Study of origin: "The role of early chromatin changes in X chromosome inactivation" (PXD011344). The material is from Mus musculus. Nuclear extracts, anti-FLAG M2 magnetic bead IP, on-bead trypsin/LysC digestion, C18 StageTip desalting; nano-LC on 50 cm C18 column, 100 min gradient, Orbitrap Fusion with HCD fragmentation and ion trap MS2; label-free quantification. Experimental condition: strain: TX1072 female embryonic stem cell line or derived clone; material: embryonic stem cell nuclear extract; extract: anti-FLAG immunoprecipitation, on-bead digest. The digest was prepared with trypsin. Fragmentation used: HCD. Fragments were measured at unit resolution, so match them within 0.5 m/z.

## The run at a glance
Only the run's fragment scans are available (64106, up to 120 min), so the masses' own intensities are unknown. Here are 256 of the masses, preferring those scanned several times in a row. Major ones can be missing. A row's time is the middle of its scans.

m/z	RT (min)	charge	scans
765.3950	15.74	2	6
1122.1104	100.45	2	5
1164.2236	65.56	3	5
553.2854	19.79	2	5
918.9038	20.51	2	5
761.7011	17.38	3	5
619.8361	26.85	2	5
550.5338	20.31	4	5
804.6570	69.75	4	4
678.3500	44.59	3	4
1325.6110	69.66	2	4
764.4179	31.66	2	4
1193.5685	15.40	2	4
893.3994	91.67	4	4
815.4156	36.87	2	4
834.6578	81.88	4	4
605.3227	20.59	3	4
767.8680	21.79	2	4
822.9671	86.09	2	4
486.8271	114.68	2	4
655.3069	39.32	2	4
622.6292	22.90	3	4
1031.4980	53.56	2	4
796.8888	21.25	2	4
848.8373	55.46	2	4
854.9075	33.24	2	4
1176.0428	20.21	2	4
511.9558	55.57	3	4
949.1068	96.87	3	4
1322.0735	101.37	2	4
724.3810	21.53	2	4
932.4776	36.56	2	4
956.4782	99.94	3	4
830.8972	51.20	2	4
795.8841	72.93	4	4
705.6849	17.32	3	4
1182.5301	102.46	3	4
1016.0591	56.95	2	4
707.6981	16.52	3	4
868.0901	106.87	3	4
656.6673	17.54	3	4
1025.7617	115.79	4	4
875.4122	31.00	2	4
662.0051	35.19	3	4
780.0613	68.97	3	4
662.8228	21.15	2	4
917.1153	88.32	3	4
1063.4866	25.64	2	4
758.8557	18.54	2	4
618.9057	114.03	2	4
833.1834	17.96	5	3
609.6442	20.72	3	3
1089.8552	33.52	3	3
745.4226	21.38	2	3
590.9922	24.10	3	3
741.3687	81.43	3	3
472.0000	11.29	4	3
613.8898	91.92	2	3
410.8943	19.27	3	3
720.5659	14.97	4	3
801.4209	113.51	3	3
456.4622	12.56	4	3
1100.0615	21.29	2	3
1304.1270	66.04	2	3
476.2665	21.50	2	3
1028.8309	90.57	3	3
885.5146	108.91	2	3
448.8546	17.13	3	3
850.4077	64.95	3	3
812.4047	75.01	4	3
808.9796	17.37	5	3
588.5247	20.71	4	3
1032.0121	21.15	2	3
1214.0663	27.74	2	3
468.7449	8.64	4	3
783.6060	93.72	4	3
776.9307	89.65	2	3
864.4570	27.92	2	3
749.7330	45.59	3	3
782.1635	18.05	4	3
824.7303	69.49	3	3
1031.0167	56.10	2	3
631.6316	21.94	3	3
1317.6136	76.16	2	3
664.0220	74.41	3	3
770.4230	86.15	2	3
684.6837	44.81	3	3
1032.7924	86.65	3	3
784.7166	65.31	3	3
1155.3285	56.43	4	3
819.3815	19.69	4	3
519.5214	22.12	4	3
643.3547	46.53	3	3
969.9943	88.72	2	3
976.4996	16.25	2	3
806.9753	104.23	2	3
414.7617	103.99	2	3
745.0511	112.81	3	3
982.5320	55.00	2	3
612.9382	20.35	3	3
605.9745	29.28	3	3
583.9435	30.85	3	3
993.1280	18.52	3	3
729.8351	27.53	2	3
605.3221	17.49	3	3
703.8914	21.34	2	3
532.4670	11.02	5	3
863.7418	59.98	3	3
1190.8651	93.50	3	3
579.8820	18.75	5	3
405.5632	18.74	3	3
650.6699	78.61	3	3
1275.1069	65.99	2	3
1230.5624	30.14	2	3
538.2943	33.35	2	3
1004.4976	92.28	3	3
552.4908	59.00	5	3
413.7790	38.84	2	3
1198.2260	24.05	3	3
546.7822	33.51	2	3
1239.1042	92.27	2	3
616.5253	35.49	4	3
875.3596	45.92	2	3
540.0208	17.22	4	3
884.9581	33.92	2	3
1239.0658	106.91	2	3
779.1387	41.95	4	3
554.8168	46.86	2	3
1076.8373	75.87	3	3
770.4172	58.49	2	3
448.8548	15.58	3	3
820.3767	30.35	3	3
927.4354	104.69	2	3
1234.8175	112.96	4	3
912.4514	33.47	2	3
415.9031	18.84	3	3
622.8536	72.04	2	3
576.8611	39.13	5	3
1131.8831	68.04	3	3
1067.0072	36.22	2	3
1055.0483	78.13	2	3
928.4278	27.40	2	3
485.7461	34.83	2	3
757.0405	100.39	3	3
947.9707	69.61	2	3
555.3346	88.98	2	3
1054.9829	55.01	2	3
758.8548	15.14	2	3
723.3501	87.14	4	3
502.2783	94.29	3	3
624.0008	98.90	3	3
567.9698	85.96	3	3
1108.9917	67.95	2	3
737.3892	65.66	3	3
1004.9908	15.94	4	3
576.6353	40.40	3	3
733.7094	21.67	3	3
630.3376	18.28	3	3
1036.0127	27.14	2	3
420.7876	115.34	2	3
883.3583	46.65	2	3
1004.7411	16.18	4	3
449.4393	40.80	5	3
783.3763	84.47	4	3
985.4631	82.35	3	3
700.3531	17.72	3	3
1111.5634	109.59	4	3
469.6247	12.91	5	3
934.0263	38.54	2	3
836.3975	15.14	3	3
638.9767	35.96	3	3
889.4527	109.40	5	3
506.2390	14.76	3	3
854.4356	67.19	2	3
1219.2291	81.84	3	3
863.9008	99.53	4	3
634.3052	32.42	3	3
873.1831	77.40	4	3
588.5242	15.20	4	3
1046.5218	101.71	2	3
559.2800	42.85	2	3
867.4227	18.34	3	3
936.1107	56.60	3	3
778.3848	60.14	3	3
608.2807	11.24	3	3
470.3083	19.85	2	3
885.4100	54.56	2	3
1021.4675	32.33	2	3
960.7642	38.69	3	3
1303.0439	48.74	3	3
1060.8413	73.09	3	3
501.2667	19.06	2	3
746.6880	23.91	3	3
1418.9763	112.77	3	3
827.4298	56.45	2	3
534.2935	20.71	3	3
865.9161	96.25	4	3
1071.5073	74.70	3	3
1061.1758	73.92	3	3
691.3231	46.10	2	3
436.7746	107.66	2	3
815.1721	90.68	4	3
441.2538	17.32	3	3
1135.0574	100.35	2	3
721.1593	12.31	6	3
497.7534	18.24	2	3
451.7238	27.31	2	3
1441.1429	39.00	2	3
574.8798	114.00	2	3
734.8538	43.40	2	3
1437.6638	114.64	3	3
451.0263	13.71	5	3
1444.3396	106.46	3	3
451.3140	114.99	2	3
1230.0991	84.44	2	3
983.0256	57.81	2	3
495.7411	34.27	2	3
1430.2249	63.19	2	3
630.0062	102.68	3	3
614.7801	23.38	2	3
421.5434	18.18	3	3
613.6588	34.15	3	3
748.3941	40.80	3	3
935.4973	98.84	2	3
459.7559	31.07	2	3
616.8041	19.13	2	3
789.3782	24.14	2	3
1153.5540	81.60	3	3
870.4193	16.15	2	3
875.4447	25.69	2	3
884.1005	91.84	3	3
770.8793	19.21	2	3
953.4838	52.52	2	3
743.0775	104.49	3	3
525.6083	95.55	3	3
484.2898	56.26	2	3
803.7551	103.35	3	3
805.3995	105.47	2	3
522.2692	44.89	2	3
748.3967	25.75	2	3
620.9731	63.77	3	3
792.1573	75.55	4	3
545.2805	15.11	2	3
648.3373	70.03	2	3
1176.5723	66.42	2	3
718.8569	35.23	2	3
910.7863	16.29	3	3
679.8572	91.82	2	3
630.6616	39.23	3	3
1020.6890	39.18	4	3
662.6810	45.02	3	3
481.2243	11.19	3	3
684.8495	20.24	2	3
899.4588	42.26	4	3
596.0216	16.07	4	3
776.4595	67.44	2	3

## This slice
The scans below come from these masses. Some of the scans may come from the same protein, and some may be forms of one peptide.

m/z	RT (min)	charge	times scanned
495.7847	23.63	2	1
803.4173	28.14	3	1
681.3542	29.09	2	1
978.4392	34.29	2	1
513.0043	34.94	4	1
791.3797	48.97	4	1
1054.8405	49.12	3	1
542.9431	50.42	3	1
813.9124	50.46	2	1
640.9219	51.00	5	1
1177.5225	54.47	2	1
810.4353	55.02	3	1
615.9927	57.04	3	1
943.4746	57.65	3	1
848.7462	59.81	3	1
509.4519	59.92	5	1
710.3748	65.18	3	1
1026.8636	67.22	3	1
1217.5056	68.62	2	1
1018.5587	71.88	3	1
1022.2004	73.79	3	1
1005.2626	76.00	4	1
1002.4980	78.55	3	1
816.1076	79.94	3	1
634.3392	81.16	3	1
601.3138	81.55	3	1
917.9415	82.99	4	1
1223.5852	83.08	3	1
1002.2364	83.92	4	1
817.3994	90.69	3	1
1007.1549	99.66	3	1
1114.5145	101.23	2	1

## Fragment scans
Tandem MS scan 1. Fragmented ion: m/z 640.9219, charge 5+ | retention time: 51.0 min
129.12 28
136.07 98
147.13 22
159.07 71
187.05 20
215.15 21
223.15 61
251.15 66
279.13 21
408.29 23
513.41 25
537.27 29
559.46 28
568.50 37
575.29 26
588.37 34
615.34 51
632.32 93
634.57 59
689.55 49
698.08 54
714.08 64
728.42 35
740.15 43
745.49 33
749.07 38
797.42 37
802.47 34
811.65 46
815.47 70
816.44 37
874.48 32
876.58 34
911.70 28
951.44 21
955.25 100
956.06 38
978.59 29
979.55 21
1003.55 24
Peptide: SERLELSYQSVSAENLQLQHSLESSTHK
Match confidence: good
Alternatives: nothing close
Source protein: Protein Daple (Ccdc88c, Q6VGS5)
Explained peaks: y1 = 147.13, y5 = 559.46, y9++ = 513.41, y12++ = 698.08, y14++ = 811.65, y16++ = 911.70, y17++ = 955.25, b3++ = 187.05, b5 = 615.34, b6 = 728.42, b7 = 815.47, b7++ = 408.29, b8 = 978.59, y1-H2O = 129.12, b7-H2O = 797.42, immonium Y = 136.07, b7 13C = 816.44, b8 13C = 979.55

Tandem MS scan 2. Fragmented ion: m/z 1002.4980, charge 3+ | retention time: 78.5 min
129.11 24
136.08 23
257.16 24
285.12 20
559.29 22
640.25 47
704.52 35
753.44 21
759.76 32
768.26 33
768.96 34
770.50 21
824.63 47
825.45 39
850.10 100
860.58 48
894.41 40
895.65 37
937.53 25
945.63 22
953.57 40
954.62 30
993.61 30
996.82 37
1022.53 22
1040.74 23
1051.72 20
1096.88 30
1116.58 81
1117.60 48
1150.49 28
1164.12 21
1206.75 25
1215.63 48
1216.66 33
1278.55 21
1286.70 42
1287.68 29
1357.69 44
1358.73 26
Peptide: EAEHEGLQQQQEQLAAVYEALLQDHK
Match confidence: good
Alternatives: nothing close
Source protein: Protein Daple (Ccdc88c, Q6VGS5)
Explained peaks: y5 = 640.25, y6 = 753.44, y8 = 953.57, y9 = 1116.58, y9++ = 559.29, y10 = 1215.63, y11 = 1286.70, y12 = 1357.69, b8 = 894.41, b9 = 1022.53, b10 = 1150.49, b11 = 1278.55, b12++ = 704.52, b13++ = 768.26, b15++ = 860.58, b17++ = 945.63, y1-H2O = 129.11, y7 or b14++ = 824.63, precursor-H2O+++ = 996.82, immonium Y = 136.08, y8 13C = 954.62, y9 13C = 1117.60, y10 13C = 1216.66, y11 13C = 1287.68, y12 13C = 1358.73

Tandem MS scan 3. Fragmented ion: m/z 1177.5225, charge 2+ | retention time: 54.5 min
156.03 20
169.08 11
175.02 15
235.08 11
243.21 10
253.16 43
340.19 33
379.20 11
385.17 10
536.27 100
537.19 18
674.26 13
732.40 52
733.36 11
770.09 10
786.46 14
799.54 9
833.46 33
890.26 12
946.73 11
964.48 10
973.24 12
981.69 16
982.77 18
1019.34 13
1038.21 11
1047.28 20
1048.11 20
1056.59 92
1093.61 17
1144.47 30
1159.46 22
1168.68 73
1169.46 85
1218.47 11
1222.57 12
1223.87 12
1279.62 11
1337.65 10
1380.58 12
Peptide: LEPASESSDTDEEMTPVPVSPH
Match confidence: firm
Alternatives: nothing close
Source protein: Translation machinery-associated protein 16 (Tma16, Q9CR02)
Explained peaks: y1 = 156.03, y2 = 253.16, y5 = 536.27, y7 = 732.40, y8 = 833.46, y9 = 964.48, y10 = 1093.61, y11 = 1222.57, y12 = 1337.65, y20++ = 1056.59, b2 = 243.21, y2-H2O = 235.08, y3 or b3 = 340.19, precursor-H2O++ = 1168.68, precursor-NH3++ = 1169.46, y5 13C = 537.19, y7 13C = 733.36

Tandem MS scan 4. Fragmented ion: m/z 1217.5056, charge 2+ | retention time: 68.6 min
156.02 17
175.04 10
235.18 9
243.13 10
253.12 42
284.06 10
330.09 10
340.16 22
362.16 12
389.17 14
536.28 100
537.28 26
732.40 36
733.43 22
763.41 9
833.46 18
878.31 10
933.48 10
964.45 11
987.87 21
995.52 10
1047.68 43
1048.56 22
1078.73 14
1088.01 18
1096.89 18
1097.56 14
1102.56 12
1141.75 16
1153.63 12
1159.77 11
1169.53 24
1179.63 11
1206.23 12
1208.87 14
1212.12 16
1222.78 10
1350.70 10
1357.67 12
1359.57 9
Peptide: LEPASES(ph)SDTDEEMTPVPVSPH
Match confidence: speculative
Alternatives: LEPAS(ph)ESSDTDEEMTPVPVSPH (speculative); LEPASESS(ph)DTDEEMTPVPVSPH (speculative); LEPASESSDT(ph)DEEMTPVPVSPH (speculative)
These differ only in where the modification sits.
Source protein: Translation machinery-associated protein 16 (Tma16, Q9CR02)
Explained peaks (top candidate): y1 = 156.02, y2 = 253.12, y5 = 536.28, y7 = 732.40, y8 = 833.46, y9 = 964.45, y20++ = 1096.89, b2 = 243.13, b10 = 1097.56, y2-H2O = 235.18, y3 or b3 = 340.16, y20-H3PO4++ or y19++ = 1047.68, y5 13C = 537.28, y7 13C = 733.43

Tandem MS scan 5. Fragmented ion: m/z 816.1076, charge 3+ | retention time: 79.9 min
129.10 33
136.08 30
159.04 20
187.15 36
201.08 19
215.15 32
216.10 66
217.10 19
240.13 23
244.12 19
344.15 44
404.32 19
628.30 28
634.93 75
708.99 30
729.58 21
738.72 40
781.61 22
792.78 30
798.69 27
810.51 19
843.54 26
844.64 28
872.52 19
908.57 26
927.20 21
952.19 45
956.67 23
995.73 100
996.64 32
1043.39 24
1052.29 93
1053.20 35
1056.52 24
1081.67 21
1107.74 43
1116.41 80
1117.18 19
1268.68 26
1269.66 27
Peptide: SQQLSSELDKLSQELEKVGLSK
Match confidence: good
Alternatives: nothing close
Source protein: Protein Daple (Ccdc88c, Q6VGS5)
Explained peaks: y4 = 404.32, y17++ = 952.19, y18++ = 995.73, y19++ = 1052.29, b2 = 216.10, b3 = 344.15, b20+++ = 738.72, y1-H2O = 129.10, b16++ or y16++ = 908.57, y20++ or b10 = 1116.41, precursor-H2O+++ = 810.51

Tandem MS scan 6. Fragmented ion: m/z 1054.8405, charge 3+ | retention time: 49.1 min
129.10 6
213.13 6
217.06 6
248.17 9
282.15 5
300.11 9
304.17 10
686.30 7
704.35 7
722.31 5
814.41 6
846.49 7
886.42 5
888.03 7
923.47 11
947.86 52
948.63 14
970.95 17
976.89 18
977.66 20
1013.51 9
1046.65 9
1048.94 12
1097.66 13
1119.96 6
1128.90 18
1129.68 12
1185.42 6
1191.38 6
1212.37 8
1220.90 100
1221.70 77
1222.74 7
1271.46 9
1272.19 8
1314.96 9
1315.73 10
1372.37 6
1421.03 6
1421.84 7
Peptide: FSSPDSTPSPTSSLSSEDKQ(deam)HLAVELADTK
Match confidence: speculative
Alternatives: FSSPDSTPSPTSSLSSEDKQHLAVELADTK selected as M+1 (speculative)
The 1 Da shift has two readings: isotope or deamidation.
Source protein: Protein Daple (Ccdc88c, Q6VGS5), if the peptide is right
Explained peaks (top candidate): y2 = 248.17, y8 = 846.49, y16++ = 886.42, y21++ = 1128.90, y23++ = 1220.90, y23+++ = 814.41, y24++ = 1271.46, y25++ = 1314.96, y27++ = 1421.03, y27+++ = 947.86, y28+++ = 976.89, b7 = 722.31, b12 = 1191.38, y1-H2O = 129.10, y18-H2O++ = 977.66, y21-H2O++ = 1119.96, y23-H2O++ = 1212.37, y28-H2O+++ = 970.95, b2-H2O = 217.06, b3-H2O = 304.17, b7-H2O = 704.35, b23-H2O++ = 1185.42, precursor-H2O+++ = 1048.94

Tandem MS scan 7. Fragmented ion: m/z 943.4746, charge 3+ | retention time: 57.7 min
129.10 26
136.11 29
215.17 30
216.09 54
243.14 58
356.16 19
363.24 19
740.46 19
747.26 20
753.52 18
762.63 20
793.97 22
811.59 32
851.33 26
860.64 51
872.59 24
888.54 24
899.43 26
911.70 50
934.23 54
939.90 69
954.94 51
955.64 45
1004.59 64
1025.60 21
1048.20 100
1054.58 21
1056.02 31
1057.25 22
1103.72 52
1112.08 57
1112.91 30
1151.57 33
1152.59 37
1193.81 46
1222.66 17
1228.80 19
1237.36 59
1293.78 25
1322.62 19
Against scan 1, the neutral mass is about 372.17 Da lighter. Shared peaks include scan 1's y14++, y16++ and y17++. Moved by the same mass: that scan's b5 to 243.14 (b2 here), b6 to 356.16 (b3 here).
Peptide: LELSYQSVSAENLQLQHSLESSTHK
Match confidence: firm
Alternatives: nothing close
Source protein: Protein Daple (Ccdc88c, Q6VGS5)
Explained peaks: y8 = 888.54, y9 = 1025.60, y14++ = 811.59, y16++ = 911.70, y17++ = 954.94, y18++ = 1004.59, y19++ = 1048.20, y20++ = 1112.08, y21++ = 1193.81, y22++ = 1237.36, y23++ = 1293.78, b2 = 243.14, b3 = 356.16, b22++ = 1222.66, y1-H2O = 129.10, a2 = 215.17, immonium Y = 136.11

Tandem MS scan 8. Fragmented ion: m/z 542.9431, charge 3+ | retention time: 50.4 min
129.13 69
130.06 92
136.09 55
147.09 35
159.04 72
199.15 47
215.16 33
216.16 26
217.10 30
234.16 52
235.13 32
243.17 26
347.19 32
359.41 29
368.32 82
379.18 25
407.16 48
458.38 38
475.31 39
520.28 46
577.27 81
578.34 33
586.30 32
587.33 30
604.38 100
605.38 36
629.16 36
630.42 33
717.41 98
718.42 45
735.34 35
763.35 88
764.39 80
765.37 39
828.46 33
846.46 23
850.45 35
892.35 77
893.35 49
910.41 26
Peptide: ESAHLGWELEQLSK
Match confidence: firm
Alternatives: nothing close
Source protein: Protein Daple (Ccdc88c, Q6VGS5)
Explained peaks: y1 = 147.09, y2 = 234.16, y3 = 347.19, y4 = 475.31, y5 = 604.38, y6 = 717.41, y6++ = 359.41, y7 = 846.46, b2 = 217.10, b8 = 910.41, y1-H2O = 129.13, b4-H2O = 407.16, b5-H2O = 520.28, b10++ or b6-H2O = 577.27, immonium W = 159.04, y5 13C = 605.38, y6 13C = 718.42

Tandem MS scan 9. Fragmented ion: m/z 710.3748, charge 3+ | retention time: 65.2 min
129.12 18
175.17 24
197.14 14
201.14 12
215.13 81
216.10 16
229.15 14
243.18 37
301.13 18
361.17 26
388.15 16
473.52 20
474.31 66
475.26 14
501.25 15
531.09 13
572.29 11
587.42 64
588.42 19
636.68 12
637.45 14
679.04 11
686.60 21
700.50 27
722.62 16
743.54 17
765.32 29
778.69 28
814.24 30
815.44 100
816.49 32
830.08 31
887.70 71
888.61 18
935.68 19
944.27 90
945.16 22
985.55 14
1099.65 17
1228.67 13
Peptide: EIIDNTSKENGIDIILADR
Match confidence: firm
Alternatives: nothing close
Source protein: Unconventional myosin-X (Myo10, F8VQB6)
Explained peaks: y1 = 175.17, y3 = 361.17, y4 = 474.31, y5 = 587.42, y6 = 700.50, y7 = 815.44, y9 = 985.55, y10 = 1099.65, y11 = 1228.67, y12++ = 679.04, y13++ = 722.62, y15++ = 830.08, y16++ = 887.70, y17++ = 944.27, b2 = 243.18, a2 = 215.13, y4 13C = 475.26, y5 13C = 588.42, y7 13C = 816.49

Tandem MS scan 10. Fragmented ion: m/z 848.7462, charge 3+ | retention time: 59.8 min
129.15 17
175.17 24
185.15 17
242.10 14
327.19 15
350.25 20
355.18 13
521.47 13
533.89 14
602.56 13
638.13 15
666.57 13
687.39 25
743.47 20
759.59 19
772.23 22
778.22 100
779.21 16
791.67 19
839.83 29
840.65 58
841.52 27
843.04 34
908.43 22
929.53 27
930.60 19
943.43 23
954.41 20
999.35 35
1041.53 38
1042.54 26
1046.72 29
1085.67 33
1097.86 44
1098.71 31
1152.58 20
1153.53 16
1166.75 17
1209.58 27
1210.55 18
Peptide: VLHCNADTPEEMHHWITLLQR selected as M+1
Match confidence: tentative
Alternatives: VLHCN(deam)ADTPEEMHHWITLLQR (speculative)
Source protein: Unconventional myosin-X (Myo10, F8VQB6), if the peptide is right
Explained peaks (top candidate): y1 = 175.17, y6 = 743.47, y7 = 929.53, y8++ = 533.89, y9++ = 602.56, y18++ = 1097.86, b3 = 350.25, b11 = 1209.58, a2 = 185.15, y7 13C = 930.60, b11 13C = 1210.55

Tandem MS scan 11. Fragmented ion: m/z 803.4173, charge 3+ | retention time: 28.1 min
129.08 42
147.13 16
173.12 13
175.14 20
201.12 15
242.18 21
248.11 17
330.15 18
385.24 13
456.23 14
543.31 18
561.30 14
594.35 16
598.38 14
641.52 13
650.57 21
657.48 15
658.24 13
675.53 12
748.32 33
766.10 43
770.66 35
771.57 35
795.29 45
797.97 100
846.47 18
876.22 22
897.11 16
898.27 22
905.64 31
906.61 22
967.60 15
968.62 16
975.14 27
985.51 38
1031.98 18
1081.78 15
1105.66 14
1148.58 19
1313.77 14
Peptide: ISFLHQQLKGEYEELHAHTK
Match confidence: firm
Alternatives: nothing close
Source protein: Protein Daple (Ccdc88c, Q6VGS5)
Explained peaks: y1 = 147.13, y2 = 248.11, y3 = 385.24, y4 = 456.23, y11 = 1313.77, y11++ = 657.48, y15++ = 905.64, y19++ = 1148.58, y19+++ = 766.10, b2 = 201.12, b5 = 598.38, b8 = 967.60, b11++ = 641.52, b17+++ = 675.53, y1-H2O = 129.08, y15-H2O++ = 897.11, b3-H2O = 330.15, a2 = 173.12

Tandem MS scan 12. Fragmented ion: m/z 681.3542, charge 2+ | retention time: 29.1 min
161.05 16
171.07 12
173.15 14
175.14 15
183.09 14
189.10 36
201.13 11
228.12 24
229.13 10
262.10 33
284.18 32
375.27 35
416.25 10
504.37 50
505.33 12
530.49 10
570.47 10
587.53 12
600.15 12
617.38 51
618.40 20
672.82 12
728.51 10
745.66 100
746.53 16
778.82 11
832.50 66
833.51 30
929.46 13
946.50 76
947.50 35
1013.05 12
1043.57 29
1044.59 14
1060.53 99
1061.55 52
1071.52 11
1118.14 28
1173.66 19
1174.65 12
Peptide: TSLNNSQLELSR
Match confidence: firm
Alternatives: nothing close
Source protein: Protein Daple (Ccdc88c, Q6VGS5)
Explained peaks: y1 = 175.14, y2 = 262.10, y3 = 375.27, y4 = 504.37, y5 = 617.38, y7 = 832.50, y8 = 946.50, y9 = 1060.53, y10 = 1173.66, y10++ = 587.53, b2 = 189.10, b4 = 416.25, y8-NH3 = 929.46, y9-NH3 = 1043.57, b2-H2O = 171.07, b3-H2O = 284.18, a2 = 161.05, y4 13C = 505.33, y5 13C = 618.40, y7 13C = 833.51, y8 13C = 947.50, y9-NH3 13C = 1044.59, y9 13C = 1061.55, y10 13C = 1174.65

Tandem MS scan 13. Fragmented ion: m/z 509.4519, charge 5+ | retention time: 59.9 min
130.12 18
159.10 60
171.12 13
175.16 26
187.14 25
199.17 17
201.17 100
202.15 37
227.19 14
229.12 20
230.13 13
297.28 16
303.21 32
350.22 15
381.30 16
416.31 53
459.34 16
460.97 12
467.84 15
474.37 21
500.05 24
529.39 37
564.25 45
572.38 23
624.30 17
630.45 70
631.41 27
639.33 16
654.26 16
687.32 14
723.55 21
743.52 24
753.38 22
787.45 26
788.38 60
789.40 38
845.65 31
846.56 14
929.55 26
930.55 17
Peptide: VLHCNADTPEEMHHWITLLQR
Match confidence: firm
Alternatives: nothing close
Source protein: Unconventional myosin-X (Myo10, F8VQB6)
Explained peaks: y1 = 175.16, y2 = 303.21, y3 = 416.31, y4 = 529.39, y5 = 630.45, y6 = 743.52, y7 = 929.55, y13++ = 845.65, y13+++ = 564.25, b3 = 350.22, b4++ = 227.19, b7 = 753.38, y11-H2O++ = 723.55, immonium W = 159.10, y5 13C = 631.41, y7 13C = 930.55

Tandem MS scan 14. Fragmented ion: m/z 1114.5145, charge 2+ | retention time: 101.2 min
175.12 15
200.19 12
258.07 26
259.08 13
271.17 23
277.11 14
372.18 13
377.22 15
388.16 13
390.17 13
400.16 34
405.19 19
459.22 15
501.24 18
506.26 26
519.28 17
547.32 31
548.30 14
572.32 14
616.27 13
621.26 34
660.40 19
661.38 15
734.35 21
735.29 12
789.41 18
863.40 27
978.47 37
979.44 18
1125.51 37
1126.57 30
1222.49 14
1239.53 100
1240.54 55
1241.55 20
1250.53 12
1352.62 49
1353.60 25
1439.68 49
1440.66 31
Peptide: AAQEFLESLNFDEIDECVR
Match confidence: firm
Alternatives: nothing close
Source protein: Unconventional myosin-X (Myo10, F8VQB6)
Explained peaks: y1 = 175.12, y3 = 377.22, y4 = 506.26, y5 = 621.26, y6 = 734.35, y7 = 863.40, y8 = 978.47, y9 = 1125.51, y10 = 1239.53, y11 = 1352.62, y12 = 1439.68, b3 = 271.17, b4 = 400.16, b5 = 547.32, b6 = 660.40, b7 = 789.41, b11 = 1250.53, y10-NH3 = 1222.49, a4 = 372.18, a5 = 519.28, b5 13C = 548.30, y6 13C = 735.29, y8 13C = 979.44, y9 13C = 1126.57, y10 13C = 1240.54, y11 13C = 1353.60, y12 13C = 1440.66

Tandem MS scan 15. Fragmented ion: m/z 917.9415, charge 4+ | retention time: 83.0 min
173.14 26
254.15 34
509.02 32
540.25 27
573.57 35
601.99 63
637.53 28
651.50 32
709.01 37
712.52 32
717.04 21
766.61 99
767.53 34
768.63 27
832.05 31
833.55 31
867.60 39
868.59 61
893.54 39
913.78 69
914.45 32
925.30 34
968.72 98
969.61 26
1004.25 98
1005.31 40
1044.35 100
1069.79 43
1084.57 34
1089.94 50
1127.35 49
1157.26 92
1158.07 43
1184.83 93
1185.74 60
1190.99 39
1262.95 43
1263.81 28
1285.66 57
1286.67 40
Peptide: VTAMHPLHEEGVDDMASLAELHGGSIMYNLFQR
Match confidence: firm
Alternatives: nothing close
Source protein: Unconventional myosin-X (Myo10, F8VQB6)
Explained peaks: y8 = 1084.57, y11 = 1285.66, y15++ = 868.59, y16++ = 925.30, y17++ = 968.72, y18++ = 1004.25, y19++ = 1069.79, y20++ = 1127.35, y21++ = 1184.83, y23++ = 1262.95, y31+++ = 1157.26, b5 = 540.25, b6 = 637.53, b9++ = 509.02, b10++ = 573.57, b11++ = 601.99, b12++ = 651.50, b13++ = 709.01, b14++ = 766.61, b15++ = 832.05, b16++ = 867.60, b3-H2O = 254.15, a2 = 173.14, precursor-H2O++++ = 913.78, y11 13C = 1286.67

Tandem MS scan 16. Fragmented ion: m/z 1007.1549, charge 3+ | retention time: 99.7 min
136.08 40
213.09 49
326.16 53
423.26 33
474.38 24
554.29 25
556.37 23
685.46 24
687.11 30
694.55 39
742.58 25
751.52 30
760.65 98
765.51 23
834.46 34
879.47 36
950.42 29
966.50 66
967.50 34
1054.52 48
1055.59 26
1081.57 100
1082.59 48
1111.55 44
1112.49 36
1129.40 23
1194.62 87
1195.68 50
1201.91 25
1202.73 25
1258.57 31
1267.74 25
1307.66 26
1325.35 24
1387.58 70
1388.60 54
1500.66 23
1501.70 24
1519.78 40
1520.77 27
Peptide: ERQQYEGYGFEIPDILDSNTLQTFR
Match confidence: firm
Alternatives: nothing close
Source protein: Translation machinery-associated protein 16 (Tma16, Q9CR02)
Explained peaks: y3 = 423.26, y6 = 765.51, y7 = 879.47, y8 = 966.50, y9 = 1081.57, y10 = 1194.62, y11 = 1307.66, y13 = 1519.78, y13++ = 760.65, b6 = 834.46, b8 = 1054.52, b9 = 1111.55, b9++ = 556.37, b10 = 1258.57, b11 = 1387.58, b11++ = 694.55, b12 = 1500.66, y13-H2O = 1501.70, b11-H2O++ = 685.46, b12-NH3++ = 742.58, immonium Y = 136.08, y8 13C = 967.50, b8 13C = 1055.59, y9 13C = 1082.59, b9 13C = 1112.49, y10 13C = 1195.68, b11 13C = 1388.60, y13 13C = 1520.77

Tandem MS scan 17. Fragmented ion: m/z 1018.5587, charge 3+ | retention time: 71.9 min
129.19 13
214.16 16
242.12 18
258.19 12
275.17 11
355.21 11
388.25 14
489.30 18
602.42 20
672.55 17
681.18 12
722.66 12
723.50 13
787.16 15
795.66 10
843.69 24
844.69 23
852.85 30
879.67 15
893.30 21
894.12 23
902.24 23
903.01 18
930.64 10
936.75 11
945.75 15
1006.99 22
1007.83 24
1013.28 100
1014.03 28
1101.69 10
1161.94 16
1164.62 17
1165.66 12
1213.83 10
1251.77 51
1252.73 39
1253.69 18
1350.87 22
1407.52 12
Peptide: QLLKEQLQHLETQNVSFSSQILTLQK
Match confidence: firm
Alternatives: nothing close
Source protein: Protein Daple (Ccdc88c, Q6VGS5)
Explained peaks: y2 = 275.17, y3 = 388.25, y4 = 489.30, y5 = 602.42, y8 = 930.64, y10 = 1164.62, y11 = 1251.77, y12 = 1350.87, b2 = 242.12, b3 = 355.21, b11++ = 681.18, b13++ = 795.66, b14++ = 852.85, b15++ = 902.24, b16++ = 945.75, y1-H2O = 129.19, y2-NH3 = 258.19, b6-NH3 = 723.50, b10-H2O = 1213.83, b15-H2O++ = 893.30, b16-H2O++ = 936.75, a2 = 214.16, y7 or b14-H2O++ = 843.69, y10 13C = 1165.66, y11 13C = 1252.73

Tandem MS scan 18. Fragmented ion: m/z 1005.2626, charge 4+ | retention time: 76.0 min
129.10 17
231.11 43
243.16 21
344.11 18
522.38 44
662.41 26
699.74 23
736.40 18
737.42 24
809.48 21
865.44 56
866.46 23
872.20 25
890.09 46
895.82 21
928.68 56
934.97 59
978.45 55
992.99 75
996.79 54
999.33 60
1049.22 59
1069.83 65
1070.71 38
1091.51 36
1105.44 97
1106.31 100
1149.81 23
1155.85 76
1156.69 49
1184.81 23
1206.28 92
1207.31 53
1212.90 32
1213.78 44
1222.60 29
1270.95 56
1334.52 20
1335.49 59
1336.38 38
Peptide: LKGNLEEENHHLLSQIQLLSQQNQMLLEQNMESK selected as M+1
Match confidence: fair
Alternatives: nothing close
Source protein: Protein Daple (Ccdc88c, Q6VGS5), if the peptide is right
Explained peaks: y6 = 736.40, y7 = 865.44, y8 = 978.45, y9 = 1091.51, y10 = 1222.60, b15++ = 872.20, b16++ = 928.68, b17++ = 992.99, b17+++ = 662.41, b18++ = 1049.22, b18+++ = 699.74, b19++ = 1105.44, b19+++ = 737.42, b21+++ = 809.48, b23++ = 1334.52, b23+++ = 890.09, y1-H2O = 129.10, y7 13C = 866.46

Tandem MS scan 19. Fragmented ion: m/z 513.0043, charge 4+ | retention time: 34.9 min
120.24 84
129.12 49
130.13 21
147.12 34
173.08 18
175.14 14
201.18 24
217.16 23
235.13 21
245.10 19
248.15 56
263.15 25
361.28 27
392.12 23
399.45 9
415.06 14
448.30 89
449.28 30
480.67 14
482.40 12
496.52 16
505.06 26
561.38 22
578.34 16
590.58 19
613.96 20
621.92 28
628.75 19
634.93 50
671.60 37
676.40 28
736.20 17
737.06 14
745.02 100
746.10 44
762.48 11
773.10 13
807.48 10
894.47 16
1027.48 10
Peptide: FDELKEQHQSMDISLTK
Match confidence: firm
Alternatives: nothing close
Source protein: Protein Daple (Ccdc88c, Q6VGS5)
Explained peaks: y1 = 147.12, y2 = 248.15, y3 = 361.28, y4 = 448.30, y5 = 561.38, y6 = 676.40, y7 = 807.48, y8 = 894.47, y13++ = 773.10, b2 = 263.15, b3 = 392.12, b6 = 762.48, b8 = 1027.48, b9++ = 578.34, b10++ = 621.92, b10+++ = 415.06, b12++ = 745.02, y1-H2O = 129.12, b2-H2O = 245.10, a2 = 235.13, y16+++ or b16+++ = 634.93, immonium F = 120.24, y4 13C = 449.28

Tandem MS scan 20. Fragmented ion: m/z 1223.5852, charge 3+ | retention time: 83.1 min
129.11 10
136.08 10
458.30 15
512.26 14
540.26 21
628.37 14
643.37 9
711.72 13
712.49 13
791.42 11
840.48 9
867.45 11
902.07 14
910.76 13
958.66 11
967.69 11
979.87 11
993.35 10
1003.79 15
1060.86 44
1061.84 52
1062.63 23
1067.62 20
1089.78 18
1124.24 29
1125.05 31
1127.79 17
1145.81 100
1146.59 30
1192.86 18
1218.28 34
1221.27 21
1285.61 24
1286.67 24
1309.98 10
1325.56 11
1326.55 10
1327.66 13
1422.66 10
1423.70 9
Same neutral mass as scan 15, at another charge and at about the same time. The peaks in common include that scan's b5, b16++, y11 and y18++.
Peptide: VTAMHPLHEEGVDDMASLAELHGGSIMYNLFQR
Match confidence: good
Alternatives: nothing close
Source protein: Unconventional myosin-X (Myo10, F8VQB6)
Explained peaks: y6 = 840.48, y11 = 1285.61, y11++ = 643.37, y12 = 1422.66, y18++ = 1003.79, y29+++ = 1089.78, b5 = 540.26, b10 = 1145.81, b16++ = 867.45, b17++ = 910.76, b18++ = 967.69, b21++ = 1124.24, b22++ = 1192.86, b23++ = 1221.27, b17-H2O++ = 902.07, b18-H2O++ = 958.66, a5 = 512.26, b20++ or y8-NH3 = 1067.62, immonium Y = 136.08, y11 13C = 1286.67, y12 13C = 1423.70

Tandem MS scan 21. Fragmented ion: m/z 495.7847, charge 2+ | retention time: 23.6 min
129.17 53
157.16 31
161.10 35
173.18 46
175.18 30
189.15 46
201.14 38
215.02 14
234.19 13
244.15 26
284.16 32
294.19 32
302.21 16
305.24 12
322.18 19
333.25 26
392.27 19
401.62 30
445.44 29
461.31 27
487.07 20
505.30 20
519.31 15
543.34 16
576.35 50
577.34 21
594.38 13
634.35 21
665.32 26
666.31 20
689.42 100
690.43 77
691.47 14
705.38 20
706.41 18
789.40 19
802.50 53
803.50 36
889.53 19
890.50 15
Peptide: TSIIDKWK
Match confidence: firm
Alternatives: nothing close
Source protein: Unconventional myosin-X (Myo10, F8VQB6)
Explained peaks: y2 = 333.25, y3 = 461.31, y4 = 576.35, y5 = 689.42, y6 = 802.50, y7 = 889.53, y7++ = 445.44, b2 = 189.15, b3 = 302.21, y1-H2O = 129.17, b3-H2O = 284.16, a2 = 161.10, precursor-H2O++ = 487.07, y4 13C = 577.34

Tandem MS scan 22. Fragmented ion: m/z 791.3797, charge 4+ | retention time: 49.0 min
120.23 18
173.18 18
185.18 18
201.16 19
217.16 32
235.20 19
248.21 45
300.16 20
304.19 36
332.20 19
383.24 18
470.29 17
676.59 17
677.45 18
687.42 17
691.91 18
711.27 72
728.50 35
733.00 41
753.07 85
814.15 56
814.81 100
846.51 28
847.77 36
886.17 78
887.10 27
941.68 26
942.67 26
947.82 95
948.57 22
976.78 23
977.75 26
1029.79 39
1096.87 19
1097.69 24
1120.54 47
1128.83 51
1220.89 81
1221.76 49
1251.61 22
Peptide: FSSPDSTPSPTSSLSSEDKQ(deam)HLAVELADTK
Match confidence: fair
Alternatives: nothing close
Source protein: Protein Daple (Ccdc88c, Q6VGS5), if the peptide is right
Explained peaks: y2 = 248.21, y6 = 676.59, y8 = 846.51, y10 = 1096.87, y12++ = 677.45, y16++ = 886.17, y19++ = 1029.79, y21++ = 1128.83, y21+++ = 753.07, y23++ = 1220.89, y23+++ = 814.81, y27+++ = 947.82, b2 = 235.20, b17++ = 847.77, y18-H2O++ = 977.75, b2-H2O = 217.16, b3-H2O = 304.19, y19+++ or b14-H2O++ = 687.42, immonium F = 120.23

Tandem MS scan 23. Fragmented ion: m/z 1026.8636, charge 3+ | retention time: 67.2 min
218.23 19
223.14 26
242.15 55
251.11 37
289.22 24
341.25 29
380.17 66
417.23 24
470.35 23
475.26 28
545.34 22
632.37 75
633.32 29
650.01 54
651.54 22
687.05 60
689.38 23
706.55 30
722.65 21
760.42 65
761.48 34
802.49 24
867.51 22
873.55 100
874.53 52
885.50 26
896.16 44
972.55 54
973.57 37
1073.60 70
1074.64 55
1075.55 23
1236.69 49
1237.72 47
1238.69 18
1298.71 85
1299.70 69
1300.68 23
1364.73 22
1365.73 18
Peptide: LQVENSTLSSQNAALSAQYTVLQSQQAAK
Match confidence: firm
Alternatives: nothing close
Source protein: Protein Daple (Ccdc88c, Q6VGS5)
Explained peaks: y2 = 218.23, y3 = 289.22, y4 = 417.23, y5 = 545.34, y6 = 632.37, y7 = 760.42, y8 = 873.55, y10 = 1073.60, y11 = 1236.69, y12 = 1364.73, b2 = 242.15, b3 = 341.25, b4 = 470.35, b8 = 885.50, b12++ = 651.54, b13++ = 687.05, b14++ = 722.65, b8-H2O = 867.51, y9 or b9 = 972.55, y6 13C = 633.32, y7 13C = 761.48, y8 13C = 874.53, y10 13C = 1074.64, y11 13C = 1237.72, y12 13C = 1365.73

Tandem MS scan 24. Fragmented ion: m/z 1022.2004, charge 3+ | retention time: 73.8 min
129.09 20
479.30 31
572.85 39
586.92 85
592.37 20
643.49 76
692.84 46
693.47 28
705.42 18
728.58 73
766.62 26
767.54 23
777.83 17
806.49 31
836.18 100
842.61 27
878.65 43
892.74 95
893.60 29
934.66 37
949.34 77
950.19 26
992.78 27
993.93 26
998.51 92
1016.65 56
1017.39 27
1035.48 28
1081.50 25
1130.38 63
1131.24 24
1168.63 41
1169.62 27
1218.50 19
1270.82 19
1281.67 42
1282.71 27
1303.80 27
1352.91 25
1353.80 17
Peptide: RGEGKPLEVFQYEHILSFGAPLANTYK
Match confidence: good
Alternatives: nothing close
Source protein: Unconventional myosin-X (Myo10, F8VQB6)
Explained peaks: y7 = 806.49, y9 = 934.66, y10 = 1081.50, y11 = 1168.63, y12 = 1281.67, y14++ = 766.62, b14++ = 836.18, b15++ = 892.74, b16++ = 949.34, b17++ = 992.78, b20++ = 1130.38, b23++ = 1270.82, y24-H2O++ = 1352.91, a1 or y1-H2O = 129.09, precursor-H2O+++ = 1016.65, y11 13C = 1169.62, y12 13C = 1282.71

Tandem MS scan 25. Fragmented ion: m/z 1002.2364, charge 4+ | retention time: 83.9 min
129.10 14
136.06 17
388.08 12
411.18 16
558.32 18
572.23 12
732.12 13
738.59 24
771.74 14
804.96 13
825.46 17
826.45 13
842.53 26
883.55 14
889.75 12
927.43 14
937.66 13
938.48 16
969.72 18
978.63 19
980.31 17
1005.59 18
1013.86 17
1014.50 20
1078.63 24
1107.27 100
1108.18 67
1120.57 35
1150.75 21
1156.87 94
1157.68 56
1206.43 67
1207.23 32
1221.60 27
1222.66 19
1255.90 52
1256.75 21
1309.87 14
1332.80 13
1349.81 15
Peptide: VWLRENGQHFPSTVNSCAEGVVVFQTDYGQVFTYK
Match confidence: firm
Alternatives: nothing close
Source protein: Unconventional myosin-X (Myo10, F8VQB6)
Explained peaks: y3 = 411.18, y4 = 558.32, y7 = 842.53, y8 = 1005.59, y10 = 1221.60, y11 = 1349.81, b15++ = 883.55, b17++ = 978.63, b18++ = 1013.86, b19++ = 1078.63, b20++ = 1107.27, b20+++ = 738.59, b21++ = 1156.87, b21+++ = 771.74, b22++ = 1206.43, b23++ = 1255.90, y1-H2O = 129.10, y7-NH3 = 825.46, b17-H2O++ = 969.72, y9 or b9 = 1120.57, immonium Y = 136.06, y10 13C = 1222.66

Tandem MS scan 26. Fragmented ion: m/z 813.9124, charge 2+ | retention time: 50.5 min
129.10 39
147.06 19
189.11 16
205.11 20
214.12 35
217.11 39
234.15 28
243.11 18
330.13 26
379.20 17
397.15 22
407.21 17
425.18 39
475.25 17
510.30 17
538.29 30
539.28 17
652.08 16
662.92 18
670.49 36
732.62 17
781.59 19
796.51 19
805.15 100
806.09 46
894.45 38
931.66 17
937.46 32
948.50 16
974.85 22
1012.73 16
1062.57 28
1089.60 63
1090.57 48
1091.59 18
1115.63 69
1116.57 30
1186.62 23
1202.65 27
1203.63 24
Same neutral mass as scan 8, at another charge and at about the same time. Recurring here: that scan's b2, y1, y2 and y4.
Peptide: ESAHLGWELEQLSK
Match confidence: firm
Alternatives: nothing close
Source protein: Protein Daple (Ccdc88c, Q6VGS5)
Explained peaks: y1 = 147.06, y2 = 234.15, y4 = 475.25, y9 = 1089.60, y10 = 1202.65, y11++ = 670.49, b2 = 217.11, b4 = 425.18, b5 = 538.29, y1-H2O = 129.10, y3-NH3 = 330.13, b4-H2O = 407.21, a2 = 189.11, a4 = 397.15, a5 = 510.30, precursor-H2O++ = 805.15, y9 13C = 1090.57, y10 13C = 1203.63

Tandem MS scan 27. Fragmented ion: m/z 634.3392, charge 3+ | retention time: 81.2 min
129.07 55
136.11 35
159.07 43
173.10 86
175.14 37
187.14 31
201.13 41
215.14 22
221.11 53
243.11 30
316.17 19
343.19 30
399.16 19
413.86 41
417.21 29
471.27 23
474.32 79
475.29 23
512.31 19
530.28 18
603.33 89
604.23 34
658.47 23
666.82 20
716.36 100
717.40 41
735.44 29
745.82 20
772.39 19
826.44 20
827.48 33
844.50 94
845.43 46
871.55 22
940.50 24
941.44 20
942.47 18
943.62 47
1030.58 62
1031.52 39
Peptide: SLDTLQNVSVQLEGLER
Match confidence: firm
Alternatives: nothing close
Source protein: Protein Daple (Ccdc88c, Q6VGS5)
Explained peaks: y1 = 175.14, y4 = 474.32, y5 = 603.33, y6 = 716.36, y7 = 844.50, y8 = 943.62, y9 = 1030.58, b2 = 201.13, b3 = 316.17, b5 = 530.28, b6 = 658.47, b7 = 772.39, b8 = 871.55, y7-H2O = 826.44, y7-NH3 = 827.48, b5-H2O = 512.31, b9-H2O = 940.50, a2 = 173.10, b4-H2O or y3-H2O = 399.16, b4 or y3 = 417.21, y4 13C = 475.29, y5 13C = 604.23, y6 13C = 717.40, y7 13C = 845.43, y9 13C = 1031.52

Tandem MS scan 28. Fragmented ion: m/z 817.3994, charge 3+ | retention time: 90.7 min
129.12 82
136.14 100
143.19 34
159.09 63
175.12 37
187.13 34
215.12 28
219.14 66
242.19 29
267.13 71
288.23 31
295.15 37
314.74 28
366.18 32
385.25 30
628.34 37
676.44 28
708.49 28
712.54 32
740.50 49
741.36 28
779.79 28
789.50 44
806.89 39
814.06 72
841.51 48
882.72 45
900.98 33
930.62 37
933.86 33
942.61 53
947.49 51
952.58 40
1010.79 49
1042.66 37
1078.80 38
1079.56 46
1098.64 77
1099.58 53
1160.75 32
Peptide: YMALIKEWPGYGSTLFDVECK
Match confidence: good
Alternatives: nothing close
Source protein: Unconventional myosin-X (Myo10, F8VQB6)
Explained peaks: y6 = 740.50, y10 = 1098.64, y13++ = 708.49, y19++ = 1078.80, b2 = 295.15, b3 = 366.18, y1-H2O = 129.12, a2 = 267.13, immonium Y = 136.14, immonium W = 159.09, y6 13C = 741.36, y10 13C = 1099.58

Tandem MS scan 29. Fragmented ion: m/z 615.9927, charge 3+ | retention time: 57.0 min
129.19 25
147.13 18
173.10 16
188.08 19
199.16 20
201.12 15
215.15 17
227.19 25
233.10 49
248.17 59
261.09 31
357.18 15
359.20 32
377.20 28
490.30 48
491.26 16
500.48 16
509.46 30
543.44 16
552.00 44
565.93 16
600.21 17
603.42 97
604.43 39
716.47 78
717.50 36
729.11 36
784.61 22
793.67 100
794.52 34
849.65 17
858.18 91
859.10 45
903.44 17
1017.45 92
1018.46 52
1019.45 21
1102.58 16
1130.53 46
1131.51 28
Peptide: MEELREDNIILIETK
Match confidence: firm
Alternatives: nothing close
Source protein: Protein Daple (Ccdc88c, Q6VGS5)
Explained peaks: y1 = 147.13, y2 = 248.17, y3 = 377.20, y4 = 490.30, y5 = 603.42, y6 = 716.47, y12++ = 729.11, y13++ = 793.67, y14++ = 858.18, b2 = 261.09, b7 = 903.44, b8 = 1017.45, b8++ = 509.46, b9 = 1130.53, b9++ = 565.93, y1-H2O = 129.19, y13-H2O++ = 784.61, b8-H2O++ = 500.48, a2 = 233.10, y3-H2O or y6++ = 359.20, y4 13C = 491.26, y5 13C = 604.43, y6 13C = 717.50, b8 13C = 1018.46, b9 13C = 1131.51

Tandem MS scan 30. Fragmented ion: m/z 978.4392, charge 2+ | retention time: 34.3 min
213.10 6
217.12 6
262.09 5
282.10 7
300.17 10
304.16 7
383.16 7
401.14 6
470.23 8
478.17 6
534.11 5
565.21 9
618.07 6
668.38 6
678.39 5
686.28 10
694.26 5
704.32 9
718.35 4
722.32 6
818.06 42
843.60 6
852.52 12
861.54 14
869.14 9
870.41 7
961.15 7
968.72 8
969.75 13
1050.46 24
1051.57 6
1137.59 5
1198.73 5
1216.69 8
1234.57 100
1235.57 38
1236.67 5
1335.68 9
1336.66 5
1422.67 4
Peptide: FSSPDSTPSPTSSLSSEDK
Match confidence: firm
Alternatives: nothing close
Source protein: Protein Daple (Ccdc88c, Q6VGS5)
Explained peaks: y2 = 262.09, y4 = 478.17, y5 = 565.21, y6 = 678.39, y10 = 1050.46, y11 = 1137.59, y12 = 1234.57, y12++ = 618.07, y13 = 1335.68, y13++ = 668.38, y14 = 1422.67, y16++ = 818.06, y17++ = 861.54, b5 = 534.11, b7 = 722.32, b2-H2O = 217.12, b3-H2O = 304.16, b4-H2O = 401.14, b7-H2O = 704.32, a7 = 694.26, y8 or y17-H2O++ = 852.52, precursor-H2O++ = 969.75, y10 13C = 1051.57, y12 13C = 1235.57, y13 13C = 1336.66

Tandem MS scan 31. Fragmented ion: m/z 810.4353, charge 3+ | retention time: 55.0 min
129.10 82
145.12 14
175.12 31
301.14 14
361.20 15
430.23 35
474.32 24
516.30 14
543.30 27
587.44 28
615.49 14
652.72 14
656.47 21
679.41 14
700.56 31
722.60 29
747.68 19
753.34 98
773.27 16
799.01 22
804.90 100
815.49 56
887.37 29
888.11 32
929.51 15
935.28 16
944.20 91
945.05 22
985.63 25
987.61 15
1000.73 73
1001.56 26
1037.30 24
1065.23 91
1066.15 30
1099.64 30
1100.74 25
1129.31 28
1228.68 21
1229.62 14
Compared with scan 9, the neutral mass is about 300.18 Da heavier. Recurring here: that scan's y6, y7, y9, y10, y11, y13++, y16++ and y17++. Shifted by that mass: scan 9's b2 to 543.30 (b5 here).
Peptide: TAKEIIDNTSKENGIDIILADR
Match confidence: firm
Alternatives: nothing close
Source protein: Unconventional myosin-X (Myo10, F8VQB6)
Explained peaks: y1 = 175.12, y3 = 361.20, y4 = 474.32, y5 = 587.44, y6 = 700.56, y7 = 815.49, y9 = 985.63, y10 = 1099.64, y11 = 1228.68, y13++ = 722.60, y14++ = 773.27, y16++ = 887.37, y17++ = 944.20, y18++ = 1000.73, y19++ = 1065.23, y20++ = 1129.31, b3 = 301.14, b4 = 430.23, b5 = 543.30, b6 = 656.47, b18+++ = 652.72, b15-H2O++ = 799.01, a2 = 145.12, y20+++ or b7-H2O = 753.34, y10 13C = 1100.74, y11 13C = 1229.62

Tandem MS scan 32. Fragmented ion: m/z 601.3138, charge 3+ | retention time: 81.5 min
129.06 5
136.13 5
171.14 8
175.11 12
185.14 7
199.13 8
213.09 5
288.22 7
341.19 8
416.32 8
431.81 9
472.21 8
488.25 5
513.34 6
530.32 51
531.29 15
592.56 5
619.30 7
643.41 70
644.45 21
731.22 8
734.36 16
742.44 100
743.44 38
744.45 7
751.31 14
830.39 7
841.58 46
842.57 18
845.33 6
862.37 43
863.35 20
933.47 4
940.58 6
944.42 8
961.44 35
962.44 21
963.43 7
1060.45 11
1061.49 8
Peptide: MPDQFDQVVVLNQLR
Match confidence: firm
Alternatives: nothing close
Source protein: Unconventional myosin-X (Myo10, F8VQB6)
Explained peaks: y1 = 175.11, y2 = 288.22, y3 = 416.32, y4 = 530.32, y5 = 643.41, y6 = 742.44, y7 = 841.58, y8 = 940.58, y10++ = 592.56, b4 = 472.21, b5 = 619.30, b6 = 734.36, b7 = 862.37, b7++ = 431.81, b8 = 961.44, b9 = 1060.45, y4-NH3 = 513.34, b7-NH3 = 845.33, b8-NH3 = 944.42, y4 13C = 531.29, y5 13C = 644.45, y6 13C = 743.44, y7 13C = 842.57, b7 13C = 863.35, b8 13C = 962.44, b9 13C = 1061.49

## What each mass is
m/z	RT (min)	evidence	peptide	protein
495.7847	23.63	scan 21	TSIIDKWK	Myo10
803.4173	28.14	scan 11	ISFLHQQLKGEYEELHAHTK	Ccdc88c
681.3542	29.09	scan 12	TSLNNSQLELSR	Ccdc88c
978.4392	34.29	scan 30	FSSPDSTPSPTSSLSSEDK	Ccdc88c
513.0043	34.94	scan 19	FDELKEQHQSMDISLTK	Ccdc88c
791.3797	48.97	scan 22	FSSPDSTPSPTSSLSSEDKQ(deam)HLAVELADTK (uncertain)	Ccdc88c, if the peptide is right
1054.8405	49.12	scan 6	FSSPDSTPSPTSSLSSEDKQ(deam)HLAVELADTK (only a guess)	Ccdc88c, if the peptide is right
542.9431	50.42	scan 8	ESAHLGWELEQLSK	Ccdc88c
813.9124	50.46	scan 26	ESAHLGWELEQLSK	Ccdc88c
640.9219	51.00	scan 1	SERLELSYQSVSAENLQLQHSLESSTHK	Ccdc88c
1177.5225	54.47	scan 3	LEPASESSDTDEEMTPVPVSPH	Tma16
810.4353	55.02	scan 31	TAKEIIDNTSKENGIDIILADR	Myo10
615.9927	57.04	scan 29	MEELREDNIILIETK	Ccdc88c
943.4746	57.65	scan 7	LELSYQSVSAENLQLQHSLESSTHK	Ccdc88c
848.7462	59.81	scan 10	VLHCNADTPEEMHHWITLLQR selected as M+1 (uncertain)	Myo10, if the peptide is right
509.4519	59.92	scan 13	VLHCNADTPEEMHHWITLLQR	Myo10
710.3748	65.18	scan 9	EIIDNTSKENGIDIILADR	Myo10
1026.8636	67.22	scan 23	LQVENSTLSSQNAALSAQYTVLQSQQAAK	Ccdc88c
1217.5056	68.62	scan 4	LEPASES(ph)SDTDEEMTPVPVSPH (site uncertain)	Tma16
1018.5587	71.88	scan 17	QLLKEQLQHLETQNVSFSSQILTLQK	Ccdc88c
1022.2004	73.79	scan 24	RGEGKPLEVFQYEHILSFGAPLANTYK	Myo10
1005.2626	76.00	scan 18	LKGNLEEENHHLLSQIQLLSQQNQMLLEQNMESK selected as M+1 (uncertain)	Ccdc88c, if the peptide is right
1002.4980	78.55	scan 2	EAEHEGLQQQQEQLAAVYEALLQDHK	Ccdc88c
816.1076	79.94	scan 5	SQQLSSELDKLSQELEKVGLSK	Ccdc88c
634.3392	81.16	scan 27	SLDTLQNVSVQLEGLER	Ccdc88c
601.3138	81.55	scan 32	MPDQFDQVVVLNQLR	Myo10
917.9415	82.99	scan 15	VTAMHPLHEEGVDDMASLAELHGGSIMYNLFQR	Myo10
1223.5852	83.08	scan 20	VTAMHPLHEEGVDDMASLAELHGGSIMYNLFQR	Myo10
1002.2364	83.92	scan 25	VWLRENGQHFPSTVNSCAEGVVVFQTDYGQVFTYK	Myo10
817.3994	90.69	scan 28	YMALIKEWPGYGSTLFDVECK	Myo10
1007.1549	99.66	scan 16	ERQQYEGYGFEIPDILDSNTLQTFR	Tma16
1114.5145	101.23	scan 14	AAQEFLESLNFDEIDECVR	Myo10

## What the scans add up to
- Scans 1, 2, 5, 7, 8, 11, 12, 17, 19, 23, 26, 27, 29 and 30: 13 peptides of Protein Daple (Ccdc88c, Q6VGS5). These scans cover residues 231-249, 349-363, 428-441, 678-694, 751-778, 918-939, 1065-1090, 1109-1163, 1252-1271, 1275-1286 and 1291-1307 of its 2009 residues. Scans 6, 18 and 22 may belong here too.
- Scans 3, 4 and 16: 2 peptides of Translation machinery-associated protein 16 (Tma16, Q9CR02). These scans cover residues 120-144 and 200-221 of its 221 residues.
- Scans 9, 13, 14, 15, 20, 21, 24, 25, 28, 31 and 32: 10 peptides of Unconventional myosin-X (Myo10, F8VQB6). These scans cover residues 11-45, 54-86, 644-658, 936-954, 1269-1290, 1365-1385, 1926-1933, 1947-1967 and 1989-2015 of its 2062 residues. Scan 10 may belong here too.